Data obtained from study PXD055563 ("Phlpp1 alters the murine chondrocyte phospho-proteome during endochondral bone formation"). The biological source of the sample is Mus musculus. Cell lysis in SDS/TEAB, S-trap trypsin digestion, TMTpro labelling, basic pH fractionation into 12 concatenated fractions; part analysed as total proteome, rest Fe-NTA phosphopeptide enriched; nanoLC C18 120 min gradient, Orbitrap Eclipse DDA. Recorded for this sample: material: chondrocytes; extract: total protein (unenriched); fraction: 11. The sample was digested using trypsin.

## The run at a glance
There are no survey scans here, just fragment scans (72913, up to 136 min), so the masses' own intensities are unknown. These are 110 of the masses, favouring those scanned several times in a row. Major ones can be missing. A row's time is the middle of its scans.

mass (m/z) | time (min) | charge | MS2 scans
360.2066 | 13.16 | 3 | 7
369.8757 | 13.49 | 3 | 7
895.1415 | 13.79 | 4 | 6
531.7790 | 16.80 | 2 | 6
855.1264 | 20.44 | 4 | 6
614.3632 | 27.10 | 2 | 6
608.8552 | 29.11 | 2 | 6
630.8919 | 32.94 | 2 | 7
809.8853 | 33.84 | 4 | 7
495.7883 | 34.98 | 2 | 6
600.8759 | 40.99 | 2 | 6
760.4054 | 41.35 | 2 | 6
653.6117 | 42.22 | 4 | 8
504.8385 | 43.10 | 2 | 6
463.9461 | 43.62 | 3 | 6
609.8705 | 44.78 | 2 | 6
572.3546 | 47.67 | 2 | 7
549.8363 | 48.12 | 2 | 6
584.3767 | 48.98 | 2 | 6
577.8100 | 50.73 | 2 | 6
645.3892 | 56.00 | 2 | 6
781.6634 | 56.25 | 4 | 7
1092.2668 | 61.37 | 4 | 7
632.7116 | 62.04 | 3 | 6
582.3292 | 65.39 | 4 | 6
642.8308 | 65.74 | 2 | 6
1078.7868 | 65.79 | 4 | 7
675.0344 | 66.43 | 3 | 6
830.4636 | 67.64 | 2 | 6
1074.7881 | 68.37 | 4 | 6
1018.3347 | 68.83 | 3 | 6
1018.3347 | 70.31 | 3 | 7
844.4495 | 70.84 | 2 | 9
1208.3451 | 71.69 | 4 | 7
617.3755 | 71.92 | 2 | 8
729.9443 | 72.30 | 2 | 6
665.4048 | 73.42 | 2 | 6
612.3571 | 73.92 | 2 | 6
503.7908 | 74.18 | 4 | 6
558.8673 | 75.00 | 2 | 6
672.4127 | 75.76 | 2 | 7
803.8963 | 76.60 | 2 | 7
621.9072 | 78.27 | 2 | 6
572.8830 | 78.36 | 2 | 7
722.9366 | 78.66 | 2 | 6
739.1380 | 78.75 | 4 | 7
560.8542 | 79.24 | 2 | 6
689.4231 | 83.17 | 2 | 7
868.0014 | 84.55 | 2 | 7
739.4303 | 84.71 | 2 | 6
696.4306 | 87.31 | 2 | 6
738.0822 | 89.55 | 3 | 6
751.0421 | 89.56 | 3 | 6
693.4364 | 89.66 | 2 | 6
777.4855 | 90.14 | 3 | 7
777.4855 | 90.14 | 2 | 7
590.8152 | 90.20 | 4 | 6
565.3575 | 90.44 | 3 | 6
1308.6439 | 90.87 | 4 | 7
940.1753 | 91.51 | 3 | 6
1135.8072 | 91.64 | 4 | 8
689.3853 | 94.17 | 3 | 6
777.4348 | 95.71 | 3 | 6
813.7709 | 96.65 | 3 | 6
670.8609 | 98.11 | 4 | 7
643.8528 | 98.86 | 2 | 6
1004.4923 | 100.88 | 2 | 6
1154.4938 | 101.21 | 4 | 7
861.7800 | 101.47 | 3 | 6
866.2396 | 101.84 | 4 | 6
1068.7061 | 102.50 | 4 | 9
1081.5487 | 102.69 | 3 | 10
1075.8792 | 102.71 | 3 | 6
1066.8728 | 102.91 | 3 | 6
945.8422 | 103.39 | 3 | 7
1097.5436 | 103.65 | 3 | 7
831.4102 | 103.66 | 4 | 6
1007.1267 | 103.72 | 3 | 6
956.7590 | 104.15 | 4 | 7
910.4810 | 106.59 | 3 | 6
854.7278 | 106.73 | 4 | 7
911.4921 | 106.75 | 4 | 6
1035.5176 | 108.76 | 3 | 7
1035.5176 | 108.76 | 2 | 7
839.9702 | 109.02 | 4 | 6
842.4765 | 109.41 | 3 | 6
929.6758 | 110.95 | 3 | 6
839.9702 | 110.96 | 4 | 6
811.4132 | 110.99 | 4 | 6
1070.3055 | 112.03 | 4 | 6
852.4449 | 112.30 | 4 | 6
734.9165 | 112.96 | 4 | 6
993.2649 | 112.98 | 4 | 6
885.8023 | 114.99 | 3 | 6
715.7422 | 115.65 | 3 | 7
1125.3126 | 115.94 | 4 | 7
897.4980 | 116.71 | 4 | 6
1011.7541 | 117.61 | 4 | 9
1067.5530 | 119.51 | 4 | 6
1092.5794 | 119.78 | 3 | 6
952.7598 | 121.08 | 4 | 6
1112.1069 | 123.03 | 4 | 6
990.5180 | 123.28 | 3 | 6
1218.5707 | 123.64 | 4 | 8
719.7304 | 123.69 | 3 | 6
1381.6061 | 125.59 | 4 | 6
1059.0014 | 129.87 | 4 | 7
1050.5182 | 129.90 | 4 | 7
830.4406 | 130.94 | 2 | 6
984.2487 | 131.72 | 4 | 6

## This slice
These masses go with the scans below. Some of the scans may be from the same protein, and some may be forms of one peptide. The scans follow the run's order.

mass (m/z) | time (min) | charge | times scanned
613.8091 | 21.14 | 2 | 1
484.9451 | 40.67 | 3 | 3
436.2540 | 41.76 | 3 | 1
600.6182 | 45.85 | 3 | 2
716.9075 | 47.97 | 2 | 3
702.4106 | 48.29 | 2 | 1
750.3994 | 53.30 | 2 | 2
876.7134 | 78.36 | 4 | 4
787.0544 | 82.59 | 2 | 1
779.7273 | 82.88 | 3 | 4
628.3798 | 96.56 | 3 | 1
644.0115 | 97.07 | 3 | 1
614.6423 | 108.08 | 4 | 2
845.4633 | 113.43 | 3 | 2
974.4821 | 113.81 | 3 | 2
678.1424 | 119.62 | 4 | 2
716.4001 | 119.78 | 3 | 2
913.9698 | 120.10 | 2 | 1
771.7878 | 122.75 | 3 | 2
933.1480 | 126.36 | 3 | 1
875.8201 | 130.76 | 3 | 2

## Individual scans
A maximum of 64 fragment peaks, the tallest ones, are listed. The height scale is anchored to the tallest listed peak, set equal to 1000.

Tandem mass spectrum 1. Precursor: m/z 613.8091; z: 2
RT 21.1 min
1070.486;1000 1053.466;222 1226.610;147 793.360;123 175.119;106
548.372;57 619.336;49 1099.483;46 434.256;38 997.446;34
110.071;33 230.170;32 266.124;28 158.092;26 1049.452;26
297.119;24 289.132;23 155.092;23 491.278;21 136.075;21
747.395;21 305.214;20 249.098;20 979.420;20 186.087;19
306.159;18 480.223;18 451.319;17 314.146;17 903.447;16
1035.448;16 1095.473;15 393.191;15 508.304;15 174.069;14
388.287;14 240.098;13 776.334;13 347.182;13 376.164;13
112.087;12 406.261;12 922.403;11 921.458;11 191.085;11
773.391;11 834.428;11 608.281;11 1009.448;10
Possible peptides:
- [TMTpro]-EGQQSSMR - 0.99
Protein: Aryl hydrocarbon receptor nuclear translocator 2 (Arnt2, Q61324) (or a close relative)
Ions assigned: 112.09 imm. R-17, 158.09 y1-17, 175.12 y1, 289.13 y2-17, 305.21 tag ion, 306.16 y2, 314.15 internal-GQQ, 376.16 y3-17, 393.19 y3, 406.26 a1, 434.26 b1, 480.22 y4, 491.28 b2, 608.28 y5, 619.34 b3, 747.40 b4, 776.33 y7-17, 793.36 y7, 834.43 b5, 903.45 b6-18, 921.46 b6, 1226.61 precursor

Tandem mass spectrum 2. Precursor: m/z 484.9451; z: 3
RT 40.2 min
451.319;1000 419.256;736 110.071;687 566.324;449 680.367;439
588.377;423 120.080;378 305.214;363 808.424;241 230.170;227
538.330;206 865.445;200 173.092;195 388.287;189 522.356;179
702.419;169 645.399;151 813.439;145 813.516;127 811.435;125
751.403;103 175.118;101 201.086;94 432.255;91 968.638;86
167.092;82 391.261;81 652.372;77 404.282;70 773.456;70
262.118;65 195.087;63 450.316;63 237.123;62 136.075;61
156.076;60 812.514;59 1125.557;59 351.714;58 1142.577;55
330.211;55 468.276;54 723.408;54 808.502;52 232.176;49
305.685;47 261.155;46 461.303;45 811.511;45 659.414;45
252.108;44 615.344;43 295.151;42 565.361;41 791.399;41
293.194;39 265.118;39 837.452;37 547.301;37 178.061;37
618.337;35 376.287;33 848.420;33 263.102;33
Possible peptides:
- [TMTpro]-NFNAGGHK[TMTpro] - 0.99
Protein: Non-selective voltage-gated ion channel VDAC3 (Vdac3, Q60931)
Ions assigned: 110.07 imm. H, 120.08 imm. F, 167.09 internal-GH-28, 195.09 internal-GH, 252.11 internal-GGH, 262.12 internal-FN, 305.21 tag ion, 351.71 y4^2, 391.26 a1, 419.26 b1, 451.32 y1, 538.33 a2, 566.32 b2, 588.38 y2, 645.40 y3, 652.37 a3, 680.37 b3, 702.42 y4, 723.41 a4, 751.40 b4, 773.46 y5, 791.40 b5-17, 808.42 b5, 837.45 a6, 848.42 b6-17, 865.45 b6

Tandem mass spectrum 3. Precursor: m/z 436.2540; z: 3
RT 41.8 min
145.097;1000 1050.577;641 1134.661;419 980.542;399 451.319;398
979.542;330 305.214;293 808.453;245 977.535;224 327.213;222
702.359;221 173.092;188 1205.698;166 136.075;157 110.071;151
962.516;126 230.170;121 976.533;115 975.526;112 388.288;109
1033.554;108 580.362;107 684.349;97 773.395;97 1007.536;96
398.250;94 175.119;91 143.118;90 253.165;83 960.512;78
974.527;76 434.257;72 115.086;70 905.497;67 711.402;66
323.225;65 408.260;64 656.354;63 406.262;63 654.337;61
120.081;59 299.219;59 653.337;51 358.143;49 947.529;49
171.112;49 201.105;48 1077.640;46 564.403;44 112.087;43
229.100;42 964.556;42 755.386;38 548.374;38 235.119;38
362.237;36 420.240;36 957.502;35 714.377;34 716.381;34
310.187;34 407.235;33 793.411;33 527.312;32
Possible peptides:
- TAGLRPMEK[TMTpro] - 0.99
Protein: Glycylpeptide N-tetradecanoyltransferase 1 (Nmt1, O70310)
Ions assigned: 112.09 imm. R-17, 145.10 a2, 173.09 b2, 305.21 tag ion, 327.21 internal-GLR, 358.14 internal-PME, 398.25 internal-AGLR, 451.32 y1, 580.36 y2, 711.40 y3, 808.45 y4, 947.53 y5-17, 964.56 y5, 1077.64 y6, 1134.66 y7, 1205.70 y8

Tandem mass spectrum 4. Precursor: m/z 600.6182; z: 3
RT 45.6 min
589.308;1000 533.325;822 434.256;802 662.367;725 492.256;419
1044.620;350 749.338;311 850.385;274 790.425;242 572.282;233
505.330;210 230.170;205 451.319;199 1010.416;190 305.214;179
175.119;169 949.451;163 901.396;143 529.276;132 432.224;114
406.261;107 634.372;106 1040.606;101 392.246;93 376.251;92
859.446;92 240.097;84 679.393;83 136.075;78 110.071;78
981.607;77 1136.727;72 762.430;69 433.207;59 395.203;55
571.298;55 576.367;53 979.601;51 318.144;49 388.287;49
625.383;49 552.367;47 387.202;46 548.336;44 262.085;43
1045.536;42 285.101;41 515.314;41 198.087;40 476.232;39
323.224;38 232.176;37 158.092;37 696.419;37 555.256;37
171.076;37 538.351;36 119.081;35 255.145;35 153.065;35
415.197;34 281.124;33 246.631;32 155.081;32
Possible peptides:
- [TMTpro]-EVEQC[Carbamidomethyl]TC[Carbamidomethyl]PPGYR - 0.99
Protein: Basement membrane-specific heparan sulfate proteoglycan core protein (Hspg2, E9PZ16)
Ions assigned: 136.08 imm. Y, 155.08 internal-PG, 158.09 y1-17, 175.12 y1, 246.63 y4^2, 262.09 internal-C[Carbamidomethyl]T, 305.21 tag ion, 318.14 internal-PGY, 395.20 y3, 406.26 a1, 415.20 internal-PPGY, 434.26 b1, 492.26 y4, 505.33 a2, 515.31 b2-18, 533.33 b2, 572.28 y5-17, 589.31 y5, 634.37 a3, 662.37 b3, 749.34 y6, 762.43 a4, 790.43 b4, 850.39 y7, 1010.42 y8

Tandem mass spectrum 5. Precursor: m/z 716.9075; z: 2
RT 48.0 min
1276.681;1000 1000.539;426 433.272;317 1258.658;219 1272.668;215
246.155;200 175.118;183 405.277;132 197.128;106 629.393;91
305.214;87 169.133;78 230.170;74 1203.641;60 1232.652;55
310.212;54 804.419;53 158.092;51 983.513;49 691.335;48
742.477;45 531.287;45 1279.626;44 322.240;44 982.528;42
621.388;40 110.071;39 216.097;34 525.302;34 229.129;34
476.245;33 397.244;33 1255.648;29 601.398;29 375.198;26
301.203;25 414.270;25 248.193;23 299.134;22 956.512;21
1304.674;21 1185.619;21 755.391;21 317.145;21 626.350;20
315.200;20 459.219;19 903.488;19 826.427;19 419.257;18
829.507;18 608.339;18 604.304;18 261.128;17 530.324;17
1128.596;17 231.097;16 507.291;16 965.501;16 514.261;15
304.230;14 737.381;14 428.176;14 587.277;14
Possible peptides:
- [TMTpro]-QPVLSQTEAR - 0.99
Protein: Proteasome subunit beta type-4 (Psmb4, P99026)
Ions assigned: 158.09 y1-17, 169.13 internal-PV-28, 175.12 y1, 197.13 internal-PV, 216.10 internal-SQ, 229.13 y2-17, 231.10 internal-TE, 246.16 y2, 299.13 internal-SQT-18, 305.21 tag ion, 310.21 internal-PVL, 317.15 internal-SQT, 375.20 y3, 397.24 internal-PVLS, 405.28 a1, 433.27 b1, 459.22 y4-17, 476.25 y4, 525.30 internal-PVLSQ, 530.32 b2, 587.28 y5-17, 601.40 a3, 604.30 y5, 626.35 internal-PVLSQT, 629.39 b3, 691.34 y6, 742.48 b4, 804.42 y7, 829.51 b5, 903.49 y8, 982.53 y9-18, 983.51 y9-17, 1000.54 y9

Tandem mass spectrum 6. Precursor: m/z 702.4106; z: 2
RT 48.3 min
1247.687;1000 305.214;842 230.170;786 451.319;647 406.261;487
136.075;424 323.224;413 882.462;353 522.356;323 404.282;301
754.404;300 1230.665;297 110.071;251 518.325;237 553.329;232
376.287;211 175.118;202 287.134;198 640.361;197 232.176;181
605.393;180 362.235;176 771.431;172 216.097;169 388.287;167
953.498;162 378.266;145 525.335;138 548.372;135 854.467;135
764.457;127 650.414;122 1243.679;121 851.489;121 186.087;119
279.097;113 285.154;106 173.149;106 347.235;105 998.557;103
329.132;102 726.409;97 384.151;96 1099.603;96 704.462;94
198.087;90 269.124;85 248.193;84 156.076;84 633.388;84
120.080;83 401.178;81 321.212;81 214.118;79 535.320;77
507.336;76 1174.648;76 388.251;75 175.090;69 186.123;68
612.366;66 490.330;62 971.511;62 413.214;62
Possible peptides:
- [TMTpro]-TFSNQAK[TMTpro] - 0.99
Protein: Nuclear pore complex protein Nup214 (Nup214, Q80U93)
Ions assigned: 120.08 imm. F, 305.21 tag ion, 378.27 a1, 401.18 internal-SNQA, 406.26 b1, 451.32 y1, 522.36 y2, 525.34 a2, 535.32 b2-18, 553.33 b2, 612.37 a3, 633.39 y3-17, 640.36 b3, 650.41 y3, 726.41 a4, 754.40 b4, 764.46 y4, 851.49 y5, 854.47 a5, 882.46 b5, 953.50 b6, 998.56 y6

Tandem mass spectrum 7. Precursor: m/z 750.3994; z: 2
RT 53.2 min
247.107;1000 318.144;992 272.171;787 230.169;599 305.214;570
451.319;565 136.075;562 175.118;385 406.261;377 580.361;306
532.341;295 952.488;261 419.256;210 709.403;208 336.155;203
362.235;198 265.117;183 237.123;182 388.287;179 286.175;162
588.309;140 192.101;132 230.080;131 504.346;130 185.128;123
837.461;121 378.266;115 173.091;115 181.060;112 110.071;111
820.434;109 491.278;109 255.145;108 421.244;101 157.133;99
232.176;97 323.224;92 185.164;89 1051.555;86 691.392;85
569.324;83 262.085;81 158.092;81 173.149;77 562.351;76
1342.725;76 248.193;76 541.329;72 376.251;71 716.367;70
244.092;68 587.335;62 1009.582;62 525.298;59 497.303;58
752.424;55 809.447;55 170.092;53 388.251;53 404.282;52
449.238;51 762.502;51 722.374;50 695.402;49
Possible peptides:
- YTALVDQEEK[TMTpro] - 0.99
Protein: ATP synthase peripheral stalk subunit d, mitochondrial (Atp5pd, Q9DCX2)
Ions assigned: 136.08 imm. Y, 157.13 internal-AL-28, 173.09 internal-TA, 185.13 internal-AL, 237.12 a2, 244.09 internal-DQ, 247.11 b2-18, 265.12 b2, 286.18 internal-TAL, 305.21 tag ion, 318.14 b3-18, 336.16 b3, 421.24 a4, 449.24 b4, 451.32 y1, 562.35 y2-18, 580.36 y2, 691.39 y3-18, 709.40 y3, 820.43 y4-17, 837.46 y4, 952.49 y5, 1051.56 y6

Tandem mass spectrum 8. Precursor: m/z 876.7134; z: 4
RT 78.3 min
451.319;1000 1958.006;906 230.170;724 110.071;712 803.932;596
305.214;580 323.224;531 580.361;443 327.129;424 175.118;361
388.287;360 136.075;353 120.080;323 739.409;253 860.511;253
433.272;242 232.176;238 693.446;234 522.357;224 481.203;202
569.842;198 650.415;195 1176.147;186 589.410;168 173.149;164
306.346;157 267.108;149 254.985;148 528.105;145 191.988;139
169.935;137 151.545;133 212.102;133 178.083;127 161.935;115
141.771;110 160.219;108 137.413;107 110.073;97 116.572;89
Possible peptides: not identified

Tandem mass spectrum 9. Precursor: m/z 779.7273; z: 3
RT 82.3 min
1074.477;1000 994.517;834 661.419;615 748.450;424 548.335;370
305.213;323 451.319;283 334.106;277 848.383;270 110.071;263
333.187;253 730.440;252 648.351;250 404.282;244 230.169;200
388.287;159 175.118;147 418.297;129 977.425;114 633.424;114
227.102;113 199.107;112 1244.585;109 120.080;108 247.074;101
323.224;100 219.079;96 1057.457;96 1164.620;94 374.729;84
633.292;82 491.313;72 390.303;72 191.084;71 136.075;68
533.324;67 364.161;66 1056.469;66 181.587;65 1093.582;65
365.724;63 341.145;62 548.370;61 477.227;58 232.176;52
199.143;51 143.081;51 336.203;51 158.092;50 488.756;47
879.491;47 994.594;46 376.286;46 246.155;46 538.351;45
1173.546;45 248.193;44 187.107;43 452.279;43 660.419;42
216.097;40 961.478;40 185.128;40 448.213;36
Possible peptides:
- [TMTpro]-VSGISMDVAVPENTGQDSAR - 0.99
Protein: Basement membrane-specific heparan sulfate proteoglycan core protein (Hspg2, E9PZ16)
Ions assigned: 158.09 y1-17, 175.12 y1, 191.08 internal-SM-28, 199.11 internal-PE-28, 216.10 y4-17^2, 219.08 internal-SM, 227.10 internal-PE, 246.16 y2, 247.07 internal-MD, 305.21 tag ion, 333.19 y3, 334.11 internal-SMD, 341.15 internal-PEN, 376.29 a1, 404.28 b1, 448.21 y4, 491.31 b2, 548.34 b3, 633.29 y6, 633.42 a4, 661.42 b4, 730.44 b5-18, 748.45 b5, 848.38 y8, 879.49 b6, 977.43 y9, 994.52 b7, 1056.47 y10-18, 1057.46 y10-17, 1074.48 y10, 1093.58 b8, 1164.62 b9, 1173.55 y11, 1244.59 y12

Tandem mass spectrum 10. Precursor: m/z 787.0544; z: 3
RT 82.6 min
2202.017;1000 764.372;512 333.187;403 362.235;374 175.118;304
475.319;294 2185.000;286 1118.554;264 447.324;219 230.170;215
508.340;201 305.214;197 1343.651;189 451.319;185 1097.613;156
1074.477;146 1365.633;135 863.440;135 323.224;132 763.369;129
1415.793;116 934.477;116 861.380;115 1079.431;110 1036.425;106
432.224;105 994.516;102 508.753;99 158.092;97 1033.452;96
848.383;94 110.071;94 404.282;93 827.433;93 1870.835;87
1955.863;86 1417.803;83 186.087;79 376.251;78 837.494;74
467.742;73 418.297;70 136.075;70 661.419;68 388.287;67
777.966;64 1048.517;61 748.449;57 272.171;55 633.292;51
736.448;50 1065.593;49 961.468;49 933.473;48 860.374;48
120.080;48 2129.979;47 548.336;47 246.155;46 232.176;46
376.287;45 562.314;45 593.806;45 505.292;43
Against scan 9, this peptide measures about 21.98 Da heavier. The peaks in common include scan 9's b4, b5, y1, y2, y3, y6, y8 and y10.
Possible peptides:
- [TMTpro]-VSGISMDVAVPENTGQDSAR, carrying a sodium ion in place of a proton (+21.982 Da) at an undetermined site - 0.90
Protein: Basement membrane-specific heparan sulfate proteoglycan core protein (Hspg2, E9PZ16)
Ions assigned: 158.09 y1-17, 175.12 y1, 246.16 y2, 305.21 tag ion, 333.19 y3, 376.29 a1, 404.28 b1, 548.34 b3, 633.29 y6, 661.42 b4, 748.45 b5, 848.38 y8, 1074.48 y10, 1343.65 y13, 1955.86 y19

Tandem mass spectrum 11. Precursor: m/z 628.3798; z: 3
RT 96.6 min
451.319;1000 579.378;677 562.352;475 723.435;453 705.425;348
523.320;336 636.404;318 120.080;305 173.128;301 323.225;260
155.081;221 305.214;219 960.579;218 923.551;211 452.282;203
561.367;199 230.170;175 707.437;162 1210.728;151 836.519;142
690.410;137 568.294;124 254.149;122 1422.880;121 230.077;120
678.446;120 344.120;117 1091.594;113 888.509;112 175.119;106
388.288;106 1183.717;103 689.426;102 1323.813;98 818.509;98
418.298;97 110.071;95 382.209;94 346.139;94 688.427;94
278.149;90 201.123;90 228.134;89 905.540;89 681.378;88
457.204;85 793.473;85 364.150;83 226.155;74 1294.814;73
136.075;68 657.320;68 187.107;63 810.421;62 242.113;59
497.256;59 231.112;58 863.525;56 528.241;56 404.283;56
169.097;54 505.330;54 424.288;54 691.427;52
Possible peptides:
- [TMTpro]-FALSLSPGVQQK[TMTpro] - 0.99
Protein: Myeloid differentiation primary response protein MyD88 (Myd88, P22366)
Ions assigned: 120.08 imm. F, 155.08 internal-PG, 173.13 internal-LS-28, 201.12 internal-LS, 228.13 internal-VQ, 242.11 internal-SPG, 254.15 internal-PGV, 305.21 tag ion, 382.21 internal-PGVQ, 424.29 a1, 451.32 y1, 452.28 b1, 523.32 b2, 561.37 y2-18, 562.35 y2-17, 579.38 y2, 636.40 b3, 689.43 y3-18, 690.41 y3-17, 705.43 b4-18, 707.44 y3, 723.44 b4, 818.51 b5-18, 836.52 b5, 863.53 y5, 905.54 b6-18, 923.55 b6, 960.58 y6

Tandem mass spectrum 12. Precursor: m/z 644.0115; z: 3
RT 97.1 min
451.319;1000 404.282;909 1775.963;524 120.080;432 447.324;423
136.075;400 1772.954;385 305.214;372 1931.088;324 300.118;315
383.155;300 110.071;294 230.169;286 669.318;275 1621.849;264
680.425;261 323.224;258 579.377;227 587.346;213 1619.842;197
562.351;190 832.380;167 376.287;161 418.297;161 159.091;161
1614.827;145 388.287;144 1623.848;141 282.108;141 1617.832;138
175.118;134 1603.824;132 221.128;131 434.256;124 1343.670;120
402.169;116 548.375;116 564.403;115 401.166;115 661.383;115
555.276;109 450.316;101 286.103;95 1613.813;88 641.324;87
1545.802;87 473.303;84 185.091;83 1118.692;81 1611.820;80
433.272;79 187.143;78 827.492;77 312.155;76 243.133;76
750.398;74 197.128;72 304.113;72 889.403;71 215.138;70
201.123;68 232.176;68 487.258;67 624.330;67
Possible peptides:
- [TMTpro]-VC[Trioxidation]NYGLTFTQK[TMTpro] - 0.90
Protein: Non-selective voltage-gated ion channel VDAC3 (Vdac3, Q60931)
Ions assigned: 120.08 imm. F, 136.08 imm. Y, 305.21 tag ion, 376.29 a1, 404.28 b1, 451.32 y1, 555.28 b2, 562.35 y2-17, 579.38 y2, 641.32 a3, 669.32 b3, 680.43 y3, 827.49 y4, 832.38 b4, 889.40 b5

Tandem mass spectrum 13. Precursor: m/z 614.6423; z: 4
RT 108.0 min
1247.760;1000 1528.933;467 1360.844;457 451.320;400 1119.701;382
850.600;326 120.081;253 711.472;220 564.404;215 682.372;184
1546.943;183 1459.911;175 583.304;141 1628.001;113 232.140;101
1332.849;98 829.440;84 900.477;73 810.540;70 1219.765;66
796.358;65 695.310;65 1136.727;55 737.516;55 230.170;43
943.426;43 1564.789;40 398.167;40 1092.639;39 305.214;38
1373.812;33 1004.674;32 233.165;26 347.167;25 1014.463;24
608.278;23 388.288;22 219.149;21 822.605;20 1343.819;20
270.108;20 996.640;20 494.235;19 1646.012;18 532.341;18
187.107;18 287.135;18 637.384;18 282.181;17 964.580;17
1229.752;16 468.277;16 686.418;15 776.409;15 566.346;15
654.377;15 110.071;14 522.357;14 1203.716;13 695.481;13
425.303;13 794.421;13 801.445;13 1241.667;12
Possible peptides:
- [TMTpro]-K[TMTpro]IPGDQIVSVVFIK[TMTpro] - 0.99
Protein: Basement membrane-specific heparan sulfate proteoglycan core protein (Hspg2, E9PZ16)
Ions assigned: 120.08 imm. F, 187.11 internal-VS, 270.11 internal-PGD, 305.21 tag ion, 398.17 internal-PGDQ, 451.32 y1, 564.40 y2, 711.47 y3, 737.52 b1, 810.54 y4, 822.61 a2, 850.60 b2, 996.64 y6, 1004.67 b4, 1119.70 b5, 1219.77 a6, 1229.75 b6-18, 1247.76 b6, 1332.85 a7, 1343.82 b7-17, 1360.84 b7, 1459.91 b8, 1528.93 b9-18, 1546.94 b9, 1628.00 b10-18, 1646.01 b10

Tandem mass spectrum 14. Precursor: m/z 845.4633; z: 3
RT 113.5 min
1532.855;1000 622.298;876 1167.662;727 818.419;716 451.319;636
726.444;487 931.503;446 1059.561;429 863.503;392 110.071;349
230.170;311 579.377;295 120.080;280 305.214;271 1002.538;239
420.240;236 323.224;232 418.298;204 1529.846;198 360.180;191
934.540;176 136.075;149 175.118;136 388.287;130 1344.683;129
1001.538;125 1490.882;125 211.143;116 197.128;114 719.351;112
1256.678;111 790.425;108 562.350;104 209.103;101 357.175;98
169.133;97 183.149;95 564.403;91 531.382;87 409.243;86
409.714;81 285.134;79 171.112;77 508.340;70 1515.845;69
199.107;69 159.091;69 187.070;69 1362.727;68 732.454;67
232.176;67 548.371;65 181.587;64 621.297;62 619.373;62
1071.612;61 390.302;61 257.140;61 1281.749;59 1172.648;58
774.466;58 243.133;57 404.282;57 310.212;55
Possible peptides:
- [TMTpro]-DSDPVLAGIGEEIAHFQK[TMTpro] - 0.99
Protein: Nuclear pore complex protein Nup214 (Nup214, Q80U93)
Ions assigned: 110.07 imm. H, 120.08 imm. F, 169.13 internal-PV-28, 171.11 internal-GI, 187.07 internal-GE, 197.13 internal-PV, 209.10 internal-AH, 243.13 internal-EI, 257.14 internal-HF-28, 285.13 internal-HF, 305.21 tag ion, 310.21 internal-PVL, 357.18 internal-GIGE, 420.24 b1, 451.32 y1, 562.35 y2-17, 579.38 y2, 622.30 b3, 719.35 b4, 726.44 y3, 790.43 a5, 818.42 b5, 863.50 y4, 931.50 b6, 934.54 y5, 1002.54 b7, 1059.56 b8, 1172.65 b9, 1362.73 y9

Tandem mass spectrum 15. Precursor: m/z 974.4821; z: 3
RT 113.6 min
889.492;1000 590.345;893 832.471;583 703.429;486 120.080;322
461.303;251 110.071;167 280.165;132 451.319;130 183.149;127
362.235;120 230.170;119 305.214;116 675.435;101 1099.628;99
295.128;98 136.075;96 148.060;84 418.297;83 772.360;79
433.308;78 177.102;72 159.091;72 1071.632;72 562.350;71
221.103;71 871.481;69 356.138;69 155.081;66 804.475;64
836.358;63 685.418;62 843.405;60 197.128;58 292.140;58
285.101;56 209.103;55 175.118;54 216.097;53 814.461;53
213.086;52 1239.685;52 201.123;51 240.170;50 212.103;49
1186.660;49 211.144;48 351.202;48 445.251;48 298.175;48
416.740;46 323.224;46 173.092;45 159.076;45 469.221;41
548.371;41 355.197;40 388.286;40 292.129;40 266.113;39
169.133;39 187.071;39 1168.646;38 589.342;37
Possible peptides:
- [TMTpro]-GVEIEGPLSAQTNWDIAHM[Oxidation]ISGFE - 0.90
Protein: Proteasome subunit beta type-4 (Psmb4, P99026)
Ions assigned: 110.07 imm. H, 120.08 imm. F, 148.06 y1, 155.08 internal-GP, 159.08 internal-SA, 159.09 imm. W, 183.15 internal-PL-28, 187.07 internal-EG, 201.12 internal-LS, 209.10 internal-AH, 211.14 internal-PL, 216.10 internal-TN, 280.17 internal-PLS-18, 285.10 internal-HM[Oxidation], 292.13 internal-SGF, 295.13 y2, 298.18 internal-PLS, 305.21 tag ion, 355.20 internal-GPLS, 356.14 internal-AHM[Oxidation], 362.24 b1, 433.31 a2, 461.30 b2, 469.22 internal-IAHM[Oxidation], 562.35 a3, 590.35 b3, 675.44 a4, 685.42 b4-18, 703.43 b4, 772.36 y7-64, 804.48 a5, 814.46 b5-18, 832.47 b5, 836.36 y7, 871.48 b6-18, 889.49 b6, 1071.63 a8, 1099.63 b8, 1168.65 b9-18, 1186.66 b9, 1239.69 b10-18

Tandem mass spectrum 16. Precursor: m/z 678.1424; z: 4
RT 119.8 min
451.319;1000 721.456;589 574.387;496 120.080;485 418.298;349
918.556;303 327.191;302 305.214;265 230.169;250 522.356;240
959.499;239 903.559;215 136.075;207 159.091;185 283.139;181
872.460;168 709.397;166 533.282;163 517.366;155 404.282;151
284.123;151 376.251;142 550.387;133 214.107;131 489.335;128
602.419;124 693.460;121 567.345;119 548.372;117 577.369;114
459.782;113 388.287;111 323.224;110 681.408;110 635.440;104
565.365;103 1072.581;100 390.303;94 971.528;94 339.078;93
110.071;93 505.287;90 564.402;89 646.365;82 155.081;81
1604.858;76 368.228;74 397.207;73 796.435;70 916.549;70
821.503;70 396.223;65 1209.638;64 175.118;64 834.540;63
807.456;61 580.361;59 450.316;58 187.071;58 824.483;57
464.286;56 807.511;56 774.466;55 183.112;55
Possible peptides:
- [TMTpro]-LVGFISAIPANIHIYDTEK[TMTpro] - 0.99
Protein: Glycylpeptide N-tetradecanoyltransferase 1 (Nmt1, O70310)
Ions assigned: 110.07 imm. H, 120.08 imm. F, 136.08 imm. Y, 283.14 internal-PAN, 305.21 tag ion, 390.30 a1, 396.22 internal-IPAN, 418.30 b1, 451.32 y1, 517.37 b2, 533.28 internal-PANIH, 574.39 b3, 580.36 y2, 646.37 internal-PANIHI, 681.41 y3, 693.46 a4, 721.46 b4, 796.44 y4, 834.54 b5, 903.56 b6-18, 959.50 y5, 1072.58 y6, 1209.64 y7, 1604.86 y11

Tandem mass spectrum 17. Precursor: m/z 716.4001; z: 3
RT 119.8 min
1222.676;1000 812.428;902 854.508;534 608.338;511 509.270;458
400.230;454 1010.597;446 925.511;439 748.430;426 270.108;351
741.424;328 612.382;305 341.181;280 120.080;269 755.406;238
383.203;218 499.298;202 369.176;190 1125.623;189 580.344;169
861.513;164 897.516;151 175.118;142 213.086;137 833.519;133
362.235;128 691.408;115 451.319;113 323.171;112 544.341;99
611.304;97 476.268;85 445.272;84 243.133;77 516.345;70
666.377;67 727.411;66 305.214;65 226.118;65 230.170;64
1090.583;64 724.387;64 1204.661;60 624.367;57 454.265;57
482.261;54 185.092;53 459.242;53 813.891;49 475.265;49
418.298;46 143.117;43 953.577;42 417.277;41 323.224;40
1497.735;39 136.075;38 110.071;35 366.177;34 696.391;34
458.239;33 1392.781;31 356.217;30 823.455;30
Possible peptides:
- [TMTpro]-GM[Oxidation]VFGIPDGVLELVPQR - 0.99
Protein: Basement membrane-specific heparan sulfate proteoglycan core protein (Hspg2, E9PZ16)
Ions assigned: 120.08 imm. F, 175.12 y1, 185.09 internal-PD-28, 213.09 internal-PD, 226.12 internal-PQ, 243.13 internal-LE, 270.11 internal-PDG, 305.21 tag ion, 356.22 internal-LEL, 362.24 b1, 369.18 internal-PDGV, 383.20 y3-17, 400.23 y3, 445.27 b2-64, 482.26 internal-PDGVL, 499.30 y4, 509.27 b2, 544.34 b3-64, 580.34 a3, 608.34 b3, 611.30 internal-PDGVLE, 612.38 y5, 691.41 b4-64, 727.41 a4, 741.42 y6, 748.43 b5-64, 755.41 b4, 812.43 b5, 854.51 y7, 861.51 b6-64, 897.52 a6, 925.51 b6, 953.58 y8, 1010.60 y9, 1125.62 y10, 1204.66 y11-18, 1222.68 y11, 1392.78 y13

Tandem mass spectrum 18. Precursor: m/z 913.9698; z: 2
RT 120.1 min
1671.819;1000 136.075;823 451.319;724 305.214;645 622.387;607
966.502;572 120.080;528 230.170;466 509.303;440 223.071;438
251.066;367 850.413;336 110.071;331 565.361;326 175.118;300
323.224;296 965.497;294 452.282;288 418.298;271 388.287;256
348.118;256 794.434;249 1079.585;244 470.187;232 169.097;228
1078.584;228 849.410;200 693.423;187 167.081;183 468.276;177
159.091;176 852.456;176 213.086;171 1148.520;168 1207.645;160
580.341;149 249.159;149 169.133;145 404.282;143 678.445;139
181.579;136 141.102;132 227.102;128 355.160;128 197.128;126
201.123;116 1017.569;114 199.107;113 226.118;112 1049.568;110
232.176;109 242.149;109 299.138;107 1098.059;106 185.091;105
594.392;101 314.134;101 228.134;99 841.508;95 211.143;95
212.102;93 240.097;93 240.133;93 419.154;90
Possible peptides:
- [TMTpro]-FGIGDGNLQYYLY - 0.99
Protein: Glycylpeptide N-tetradecanoyltransferase 1 (Nmt1, O70310) (or a close relative)
Ions assigned: 120.08 imm. F, 136.08 imm. Y, 228.13 internal-GIG, 305.21 tag ion, 452.28 b1, 509.30 b2, 594.39 a3, 622.39 b3, 794.43 b5, 965.50 b7, 1078.58 b8, 1079.59 b8 isotope, 1148.52 y9

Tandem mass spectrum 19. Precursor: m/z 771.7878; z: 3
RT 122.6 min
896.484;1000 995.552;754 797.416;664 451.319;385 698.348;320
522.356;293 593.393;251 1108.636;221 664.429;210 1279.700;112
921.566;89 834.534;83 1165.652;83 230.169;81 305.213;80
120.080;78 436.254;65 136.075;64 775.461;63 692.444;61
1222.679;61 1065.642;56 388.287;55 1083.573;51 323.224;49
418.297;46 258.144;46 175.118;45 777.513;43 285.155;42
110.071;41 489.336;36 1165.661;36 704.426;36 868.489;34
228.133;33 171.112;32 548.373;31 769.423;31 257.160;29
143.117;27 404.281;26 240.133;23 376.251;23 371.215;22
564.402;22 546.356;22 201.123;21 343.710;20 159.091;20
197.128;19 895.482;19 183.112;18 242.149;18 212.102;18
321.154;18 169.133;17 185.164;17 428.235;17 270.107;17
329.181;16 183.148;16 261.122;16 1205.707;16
Possible peptides:
- [TMTpro]-MFDVVVIGGGISGLAAAK[TMTpro] - 0.99
Protein: Amine oxidase [flavin-containing] A (Maoa, Q64133)
Ions assigned: 120.08 imm. F, 143.12 internal-IG-28, 171.11 internal-IG, 183.11 internal-IS-18, 201.12 internal-IS, 228.13 internal-IGG, 240.13 internal-GIS-18, 242.15 internal-GLA, 258.14 internal-GIS, 285.16 internal-IGGG, 305.21 tag ion, 329.18 internal-SGLA, 436.25 b1, 451.32 y1, 522.36 y2, 593.39 y3, 664.43 y4, 698.35 b3, 769.42 a4, 777.51 y5, 797.42 b4, 834.53 y6, 868.49 a5, 896.48 b5, 921.57 y7, 995.55 b6, 1108.64 b7, 1165.66 b8, 1205.71 y11, 1222.68 b9, 1279.70 b10

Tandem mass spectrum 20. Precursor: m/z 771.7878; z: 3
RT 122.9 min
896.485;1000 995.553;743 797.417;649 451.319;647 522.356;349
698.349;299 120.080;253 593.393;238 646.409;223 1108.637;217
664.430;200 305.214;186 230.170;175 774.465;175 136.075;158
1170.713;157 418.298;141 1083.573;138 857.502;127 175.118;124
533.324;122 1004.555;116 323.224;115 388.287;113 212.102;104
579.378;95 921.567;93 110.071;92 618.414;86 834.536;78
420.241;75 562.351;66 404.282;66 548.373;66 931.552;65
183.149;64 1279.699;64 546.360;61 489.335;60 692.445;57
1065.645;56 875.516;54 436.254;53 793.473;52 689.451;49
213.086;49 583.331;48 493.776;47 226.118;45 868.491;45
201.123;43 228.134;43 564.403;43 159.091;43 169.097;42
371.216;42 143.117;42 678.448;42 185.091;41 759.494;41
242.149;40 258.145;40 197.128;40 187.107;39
Same precursor as scan 19 and at about the same time. Recurring here: that scan's b7, b10, y1, y2, y3, y4, y6 and y7.
Possible peptides:
- [TMTpro]-MFDVVVIGGGISGLAAAK[TMTpro] - 0.99
Protein: Amine oxidase [flavin-containing] A (Maoa, Q64133)
Ions assigned: 120.08 imm. F, 201.12 internal-IS, 228.13 internal-IGG, 242.15 internal-GLA, 258.15 internal-GIS, 305.21 tag ion, 436.25 b1, 451.32 y1, 522.36 y2, 593.39 y3, 664.43 y4, 698.35 b3, 797.42 b4, 834.54 y6, 857.50 y16-17^2, 868.49 a5, 896.49 b5, 921.57 y7, 995.55 b6, 1108.64 b7, 1279.70 b10

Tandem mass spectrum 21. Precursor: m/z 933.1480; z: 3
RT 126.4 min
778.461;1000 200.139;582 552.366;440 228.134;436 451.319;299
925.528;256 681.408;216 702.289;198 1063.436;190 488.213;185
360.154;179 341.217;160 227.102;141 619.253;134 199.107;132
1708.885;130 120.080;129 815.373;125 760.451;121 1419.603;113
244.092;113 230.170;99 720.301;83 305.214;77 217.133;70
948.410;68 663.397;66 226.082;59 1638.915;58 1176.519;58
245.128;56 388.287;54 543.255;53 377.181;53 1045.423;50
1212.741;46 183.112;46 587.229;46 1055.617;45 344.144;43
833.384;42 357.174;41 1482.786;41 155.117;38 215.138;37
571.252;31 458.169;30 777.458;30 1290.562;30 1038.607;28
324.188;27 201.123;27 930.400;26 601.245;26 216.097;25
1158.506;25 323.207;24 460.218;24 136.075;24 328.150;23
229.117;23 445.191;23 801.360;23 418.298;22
Possible peptides:
- NIIPFDQMTIDDLNEIFPETK[TMTpro] - 0.90
Protein: ATP synthase peripheral stalk subunit d, mitochondrial (Atp5pd, Q9DCX2)
Ions assigned: 120.08 imm. F, 199.11 internal-PE-28, 200.14 a2, 201.12 internal-ID-28, 215.14 internal-TI, 216.10 internal-DQ-28, 217.13 internal-PF-28, 227.10 internal-PE, 228.13 b2, 229.12 internal-ID, 244.09 internal-DQ, 245.13 internal-PF, 305.21 tag ion, 323.21 b3-18, 324.19 b3-17, 328.15 internal-PET, 341.22 b3, 344.14 internal-IDD, 357.17 internal-LNE, 360.15 internal-PFD, 445.19 internal-TIDD, 451.32 y1, 488.21 internal-PFDQ, 552.37 y2, 619.25 internal-PFDQM, 663.40 y3-18, 681.41 y3, 720.30 internal-PFDQMT, 760.45 y4-18, 778.46 y4, 925.53 y5, 1038.61 y6

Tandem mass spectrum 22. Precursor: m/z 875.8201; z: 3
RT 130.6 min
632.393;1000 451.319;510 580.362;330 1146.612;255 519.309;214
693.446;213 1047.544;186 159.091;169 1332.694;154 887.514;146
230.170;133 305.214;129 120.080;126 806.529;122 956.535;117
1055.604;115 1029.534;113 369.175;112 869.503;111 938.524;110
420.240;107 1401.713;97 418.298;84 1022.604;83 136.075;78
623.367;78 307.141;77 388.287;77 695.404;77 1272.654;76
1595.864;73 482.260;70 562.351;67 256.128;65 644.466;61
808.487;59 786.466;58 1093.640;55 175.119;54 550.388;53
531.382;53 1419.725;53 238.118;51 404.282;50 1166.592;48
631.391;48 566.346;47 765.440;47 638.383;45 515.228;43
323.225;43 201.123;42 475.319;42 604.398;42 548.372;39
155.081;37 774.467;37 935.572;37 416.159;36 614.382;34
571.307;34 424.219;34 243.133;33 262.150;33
Possible peptides:
- [TMTpro]-DVLPGTC[Carbamidomethyl]VWSIASELIEK[TMTpro] - 0.99
Protein: Myeloid differentiation primary response protein MyD88 (Myd88, P22366)
Ions assigned: 155.08 internal-PG, 159.09 imm. W, 201.12 internal-SI, 238.12 internal-PGT-18, 243.13 internal-EL, 256.13 internal-PGT, 305.21 tag ion, 416.16 internal-PGTC[Carbamidomethyl], 420.24 b1, 451.32 y1, 515.23 internal-PGTC[Carbamidomethyl]V, 519.31 b2, 562.35 y2-18, 580.36 y2, 604.40 a3, 614.38 b3-18, 632.39 b3, 638.38 y9-18^2, 693.45 y3, 786.47 b5, 806.53 y4, 869.50 b6-18, 887.51 b6, 935.57 y5, 1022.60 y6, 1029.53 b7-18, 1047.54 b7, 1093.64 y7, 1146.61 b8, 1332.69 b9, 1401.71 b10-18, 1419.73 b10

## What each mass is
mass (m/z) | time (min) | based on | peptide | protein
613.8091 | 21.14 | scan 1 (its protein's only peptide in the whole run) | [TMTpro]-EGQQSSMR | Arnt2 (or a close relative) (rests on one peptide)
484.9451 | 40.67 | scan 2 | [TMTpro]-NFNAGGHK[TMTpro] | Vdac3
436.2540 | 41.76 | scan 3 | TAGLRPMEK[TMTpro] | Nmt1
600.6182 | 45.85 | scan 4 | [TMTpro]-EVEQC[Carbamidomethyl]TC[Carbamidomethyl]PPGYR | Hspg2
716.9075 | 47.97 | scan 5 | [TMTpro]-QPVLSQTEAR | Psmb4
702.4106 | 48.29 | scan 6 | [TMTpro]-TFSNQAK[TMTpro] | Nup214
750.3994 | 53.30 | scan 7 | YTALVDQEEK[TMTpro] | Atp5pd
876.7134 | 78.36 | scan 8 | unlabelled | -
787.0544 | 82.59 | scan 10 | [TMTpro]-VSGISMDVAVPENTGQDSAR + a sodium ion in place of a proton (+21.982 Da) (site open) | Hspg2
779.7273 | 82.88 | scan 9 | [TMTpro]-VSGISMDVAVPENTGQDSAR | Hspg2
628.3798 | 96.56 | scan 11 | [TMTpro]-FALSLSPGVQQK[TMTpro] | Myd88
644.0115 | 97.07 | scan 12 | [TMTpro]-VC[Trioxidation]NYGLTFTQK[TMTpro] | Vdac3
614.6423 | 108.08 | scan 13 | [TMTpro]-K[TMTpro]IPGDQIVSVVFIK[TMTpro] | Hspg2
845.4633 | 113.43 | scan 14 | [TMTpro]-DSDPVLAGIGEEIAHFQK[TMTpro] | Nup214
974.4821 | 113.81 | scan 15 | [TMTpro]-GVEIEGPLSAQTNWDIAHM[Oxidation]ISGFE | Psmb4
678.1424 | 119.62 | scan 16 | [TMTpro]-LVGFISAIPANIHIYDTEK[TMTpro] | Nmt1
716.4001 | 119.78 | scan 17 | [TMTpro]-GM[Oxidation]VFGIPDGVLELVPQR | Hspg2
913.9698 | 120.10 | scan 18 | [TMTpro]-FGIGDGNLQYYLY | Nmt1 (or a close relative)
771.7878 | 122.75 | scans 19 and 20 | [TMTpro]-MFDVVVIGGGISGLAAAK[TMTpro] | Maoa
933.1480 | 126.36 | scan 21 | NIIPFDQMTIDDLNEIFPETK[TMTpro] | Atp5pd
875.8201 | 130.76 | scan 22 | [TMTpro]-DVLPGTC[Carbamidomethyl]VWSIASELIEK[TMTpro] | Myd88

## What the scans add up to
- Scans 2 and 12: 2 peptides of Non-selective voltage-gated ion channel VDAC3 (Vdac3, Q60931). These scans cover residues 64-74 and 267-274 of its 283 residues.
- Scans 3, 16 and 18: 3 peptides of Glycylpeptide N-tetradecanoyltransferase 1 (Nmt1, O70310). These scans cover residues 222-240, 335-343 and 467-479 of its 496 residues. 1 of the peptides could also come from a close relative.
- Scans 4, 9, 10, 13 and 17: 4 peptides of Basement membrane-specific heparan sulfate proteoglycan core protein (Hspg2, E9PZ16). These scans cover residues 125-138, 486-502 and 1102-1133 of its 4383 residues.
- Scans 5 and 15: 2 peptides of Proteasome subunit beta type-4 (Psmb4, P99026). These scans cover residues 202-211 and 241-264 of its 264 residues.
- Scans 6 and 14: 2 peptides of Nuclear pore complex protein Nup214 (Nup214, Q80U93). These scans cover residues 127-133 and 692-709 of its 2085 residues.
- Scans 7 and 21: 2 peptides of ATP synthase peripheral stalk subunit d, mitochondrial (Atp5pd, Q9DCX2). These scans cover residues 86-95 and 124-144 of its 161 residues.
- Scans 11 and 22: 2 peptides of Myeloid differentiation primary response protein MyD88 (Myd88, P22366). These scans cover residues 197-214 and 239-250 of its 296 residues.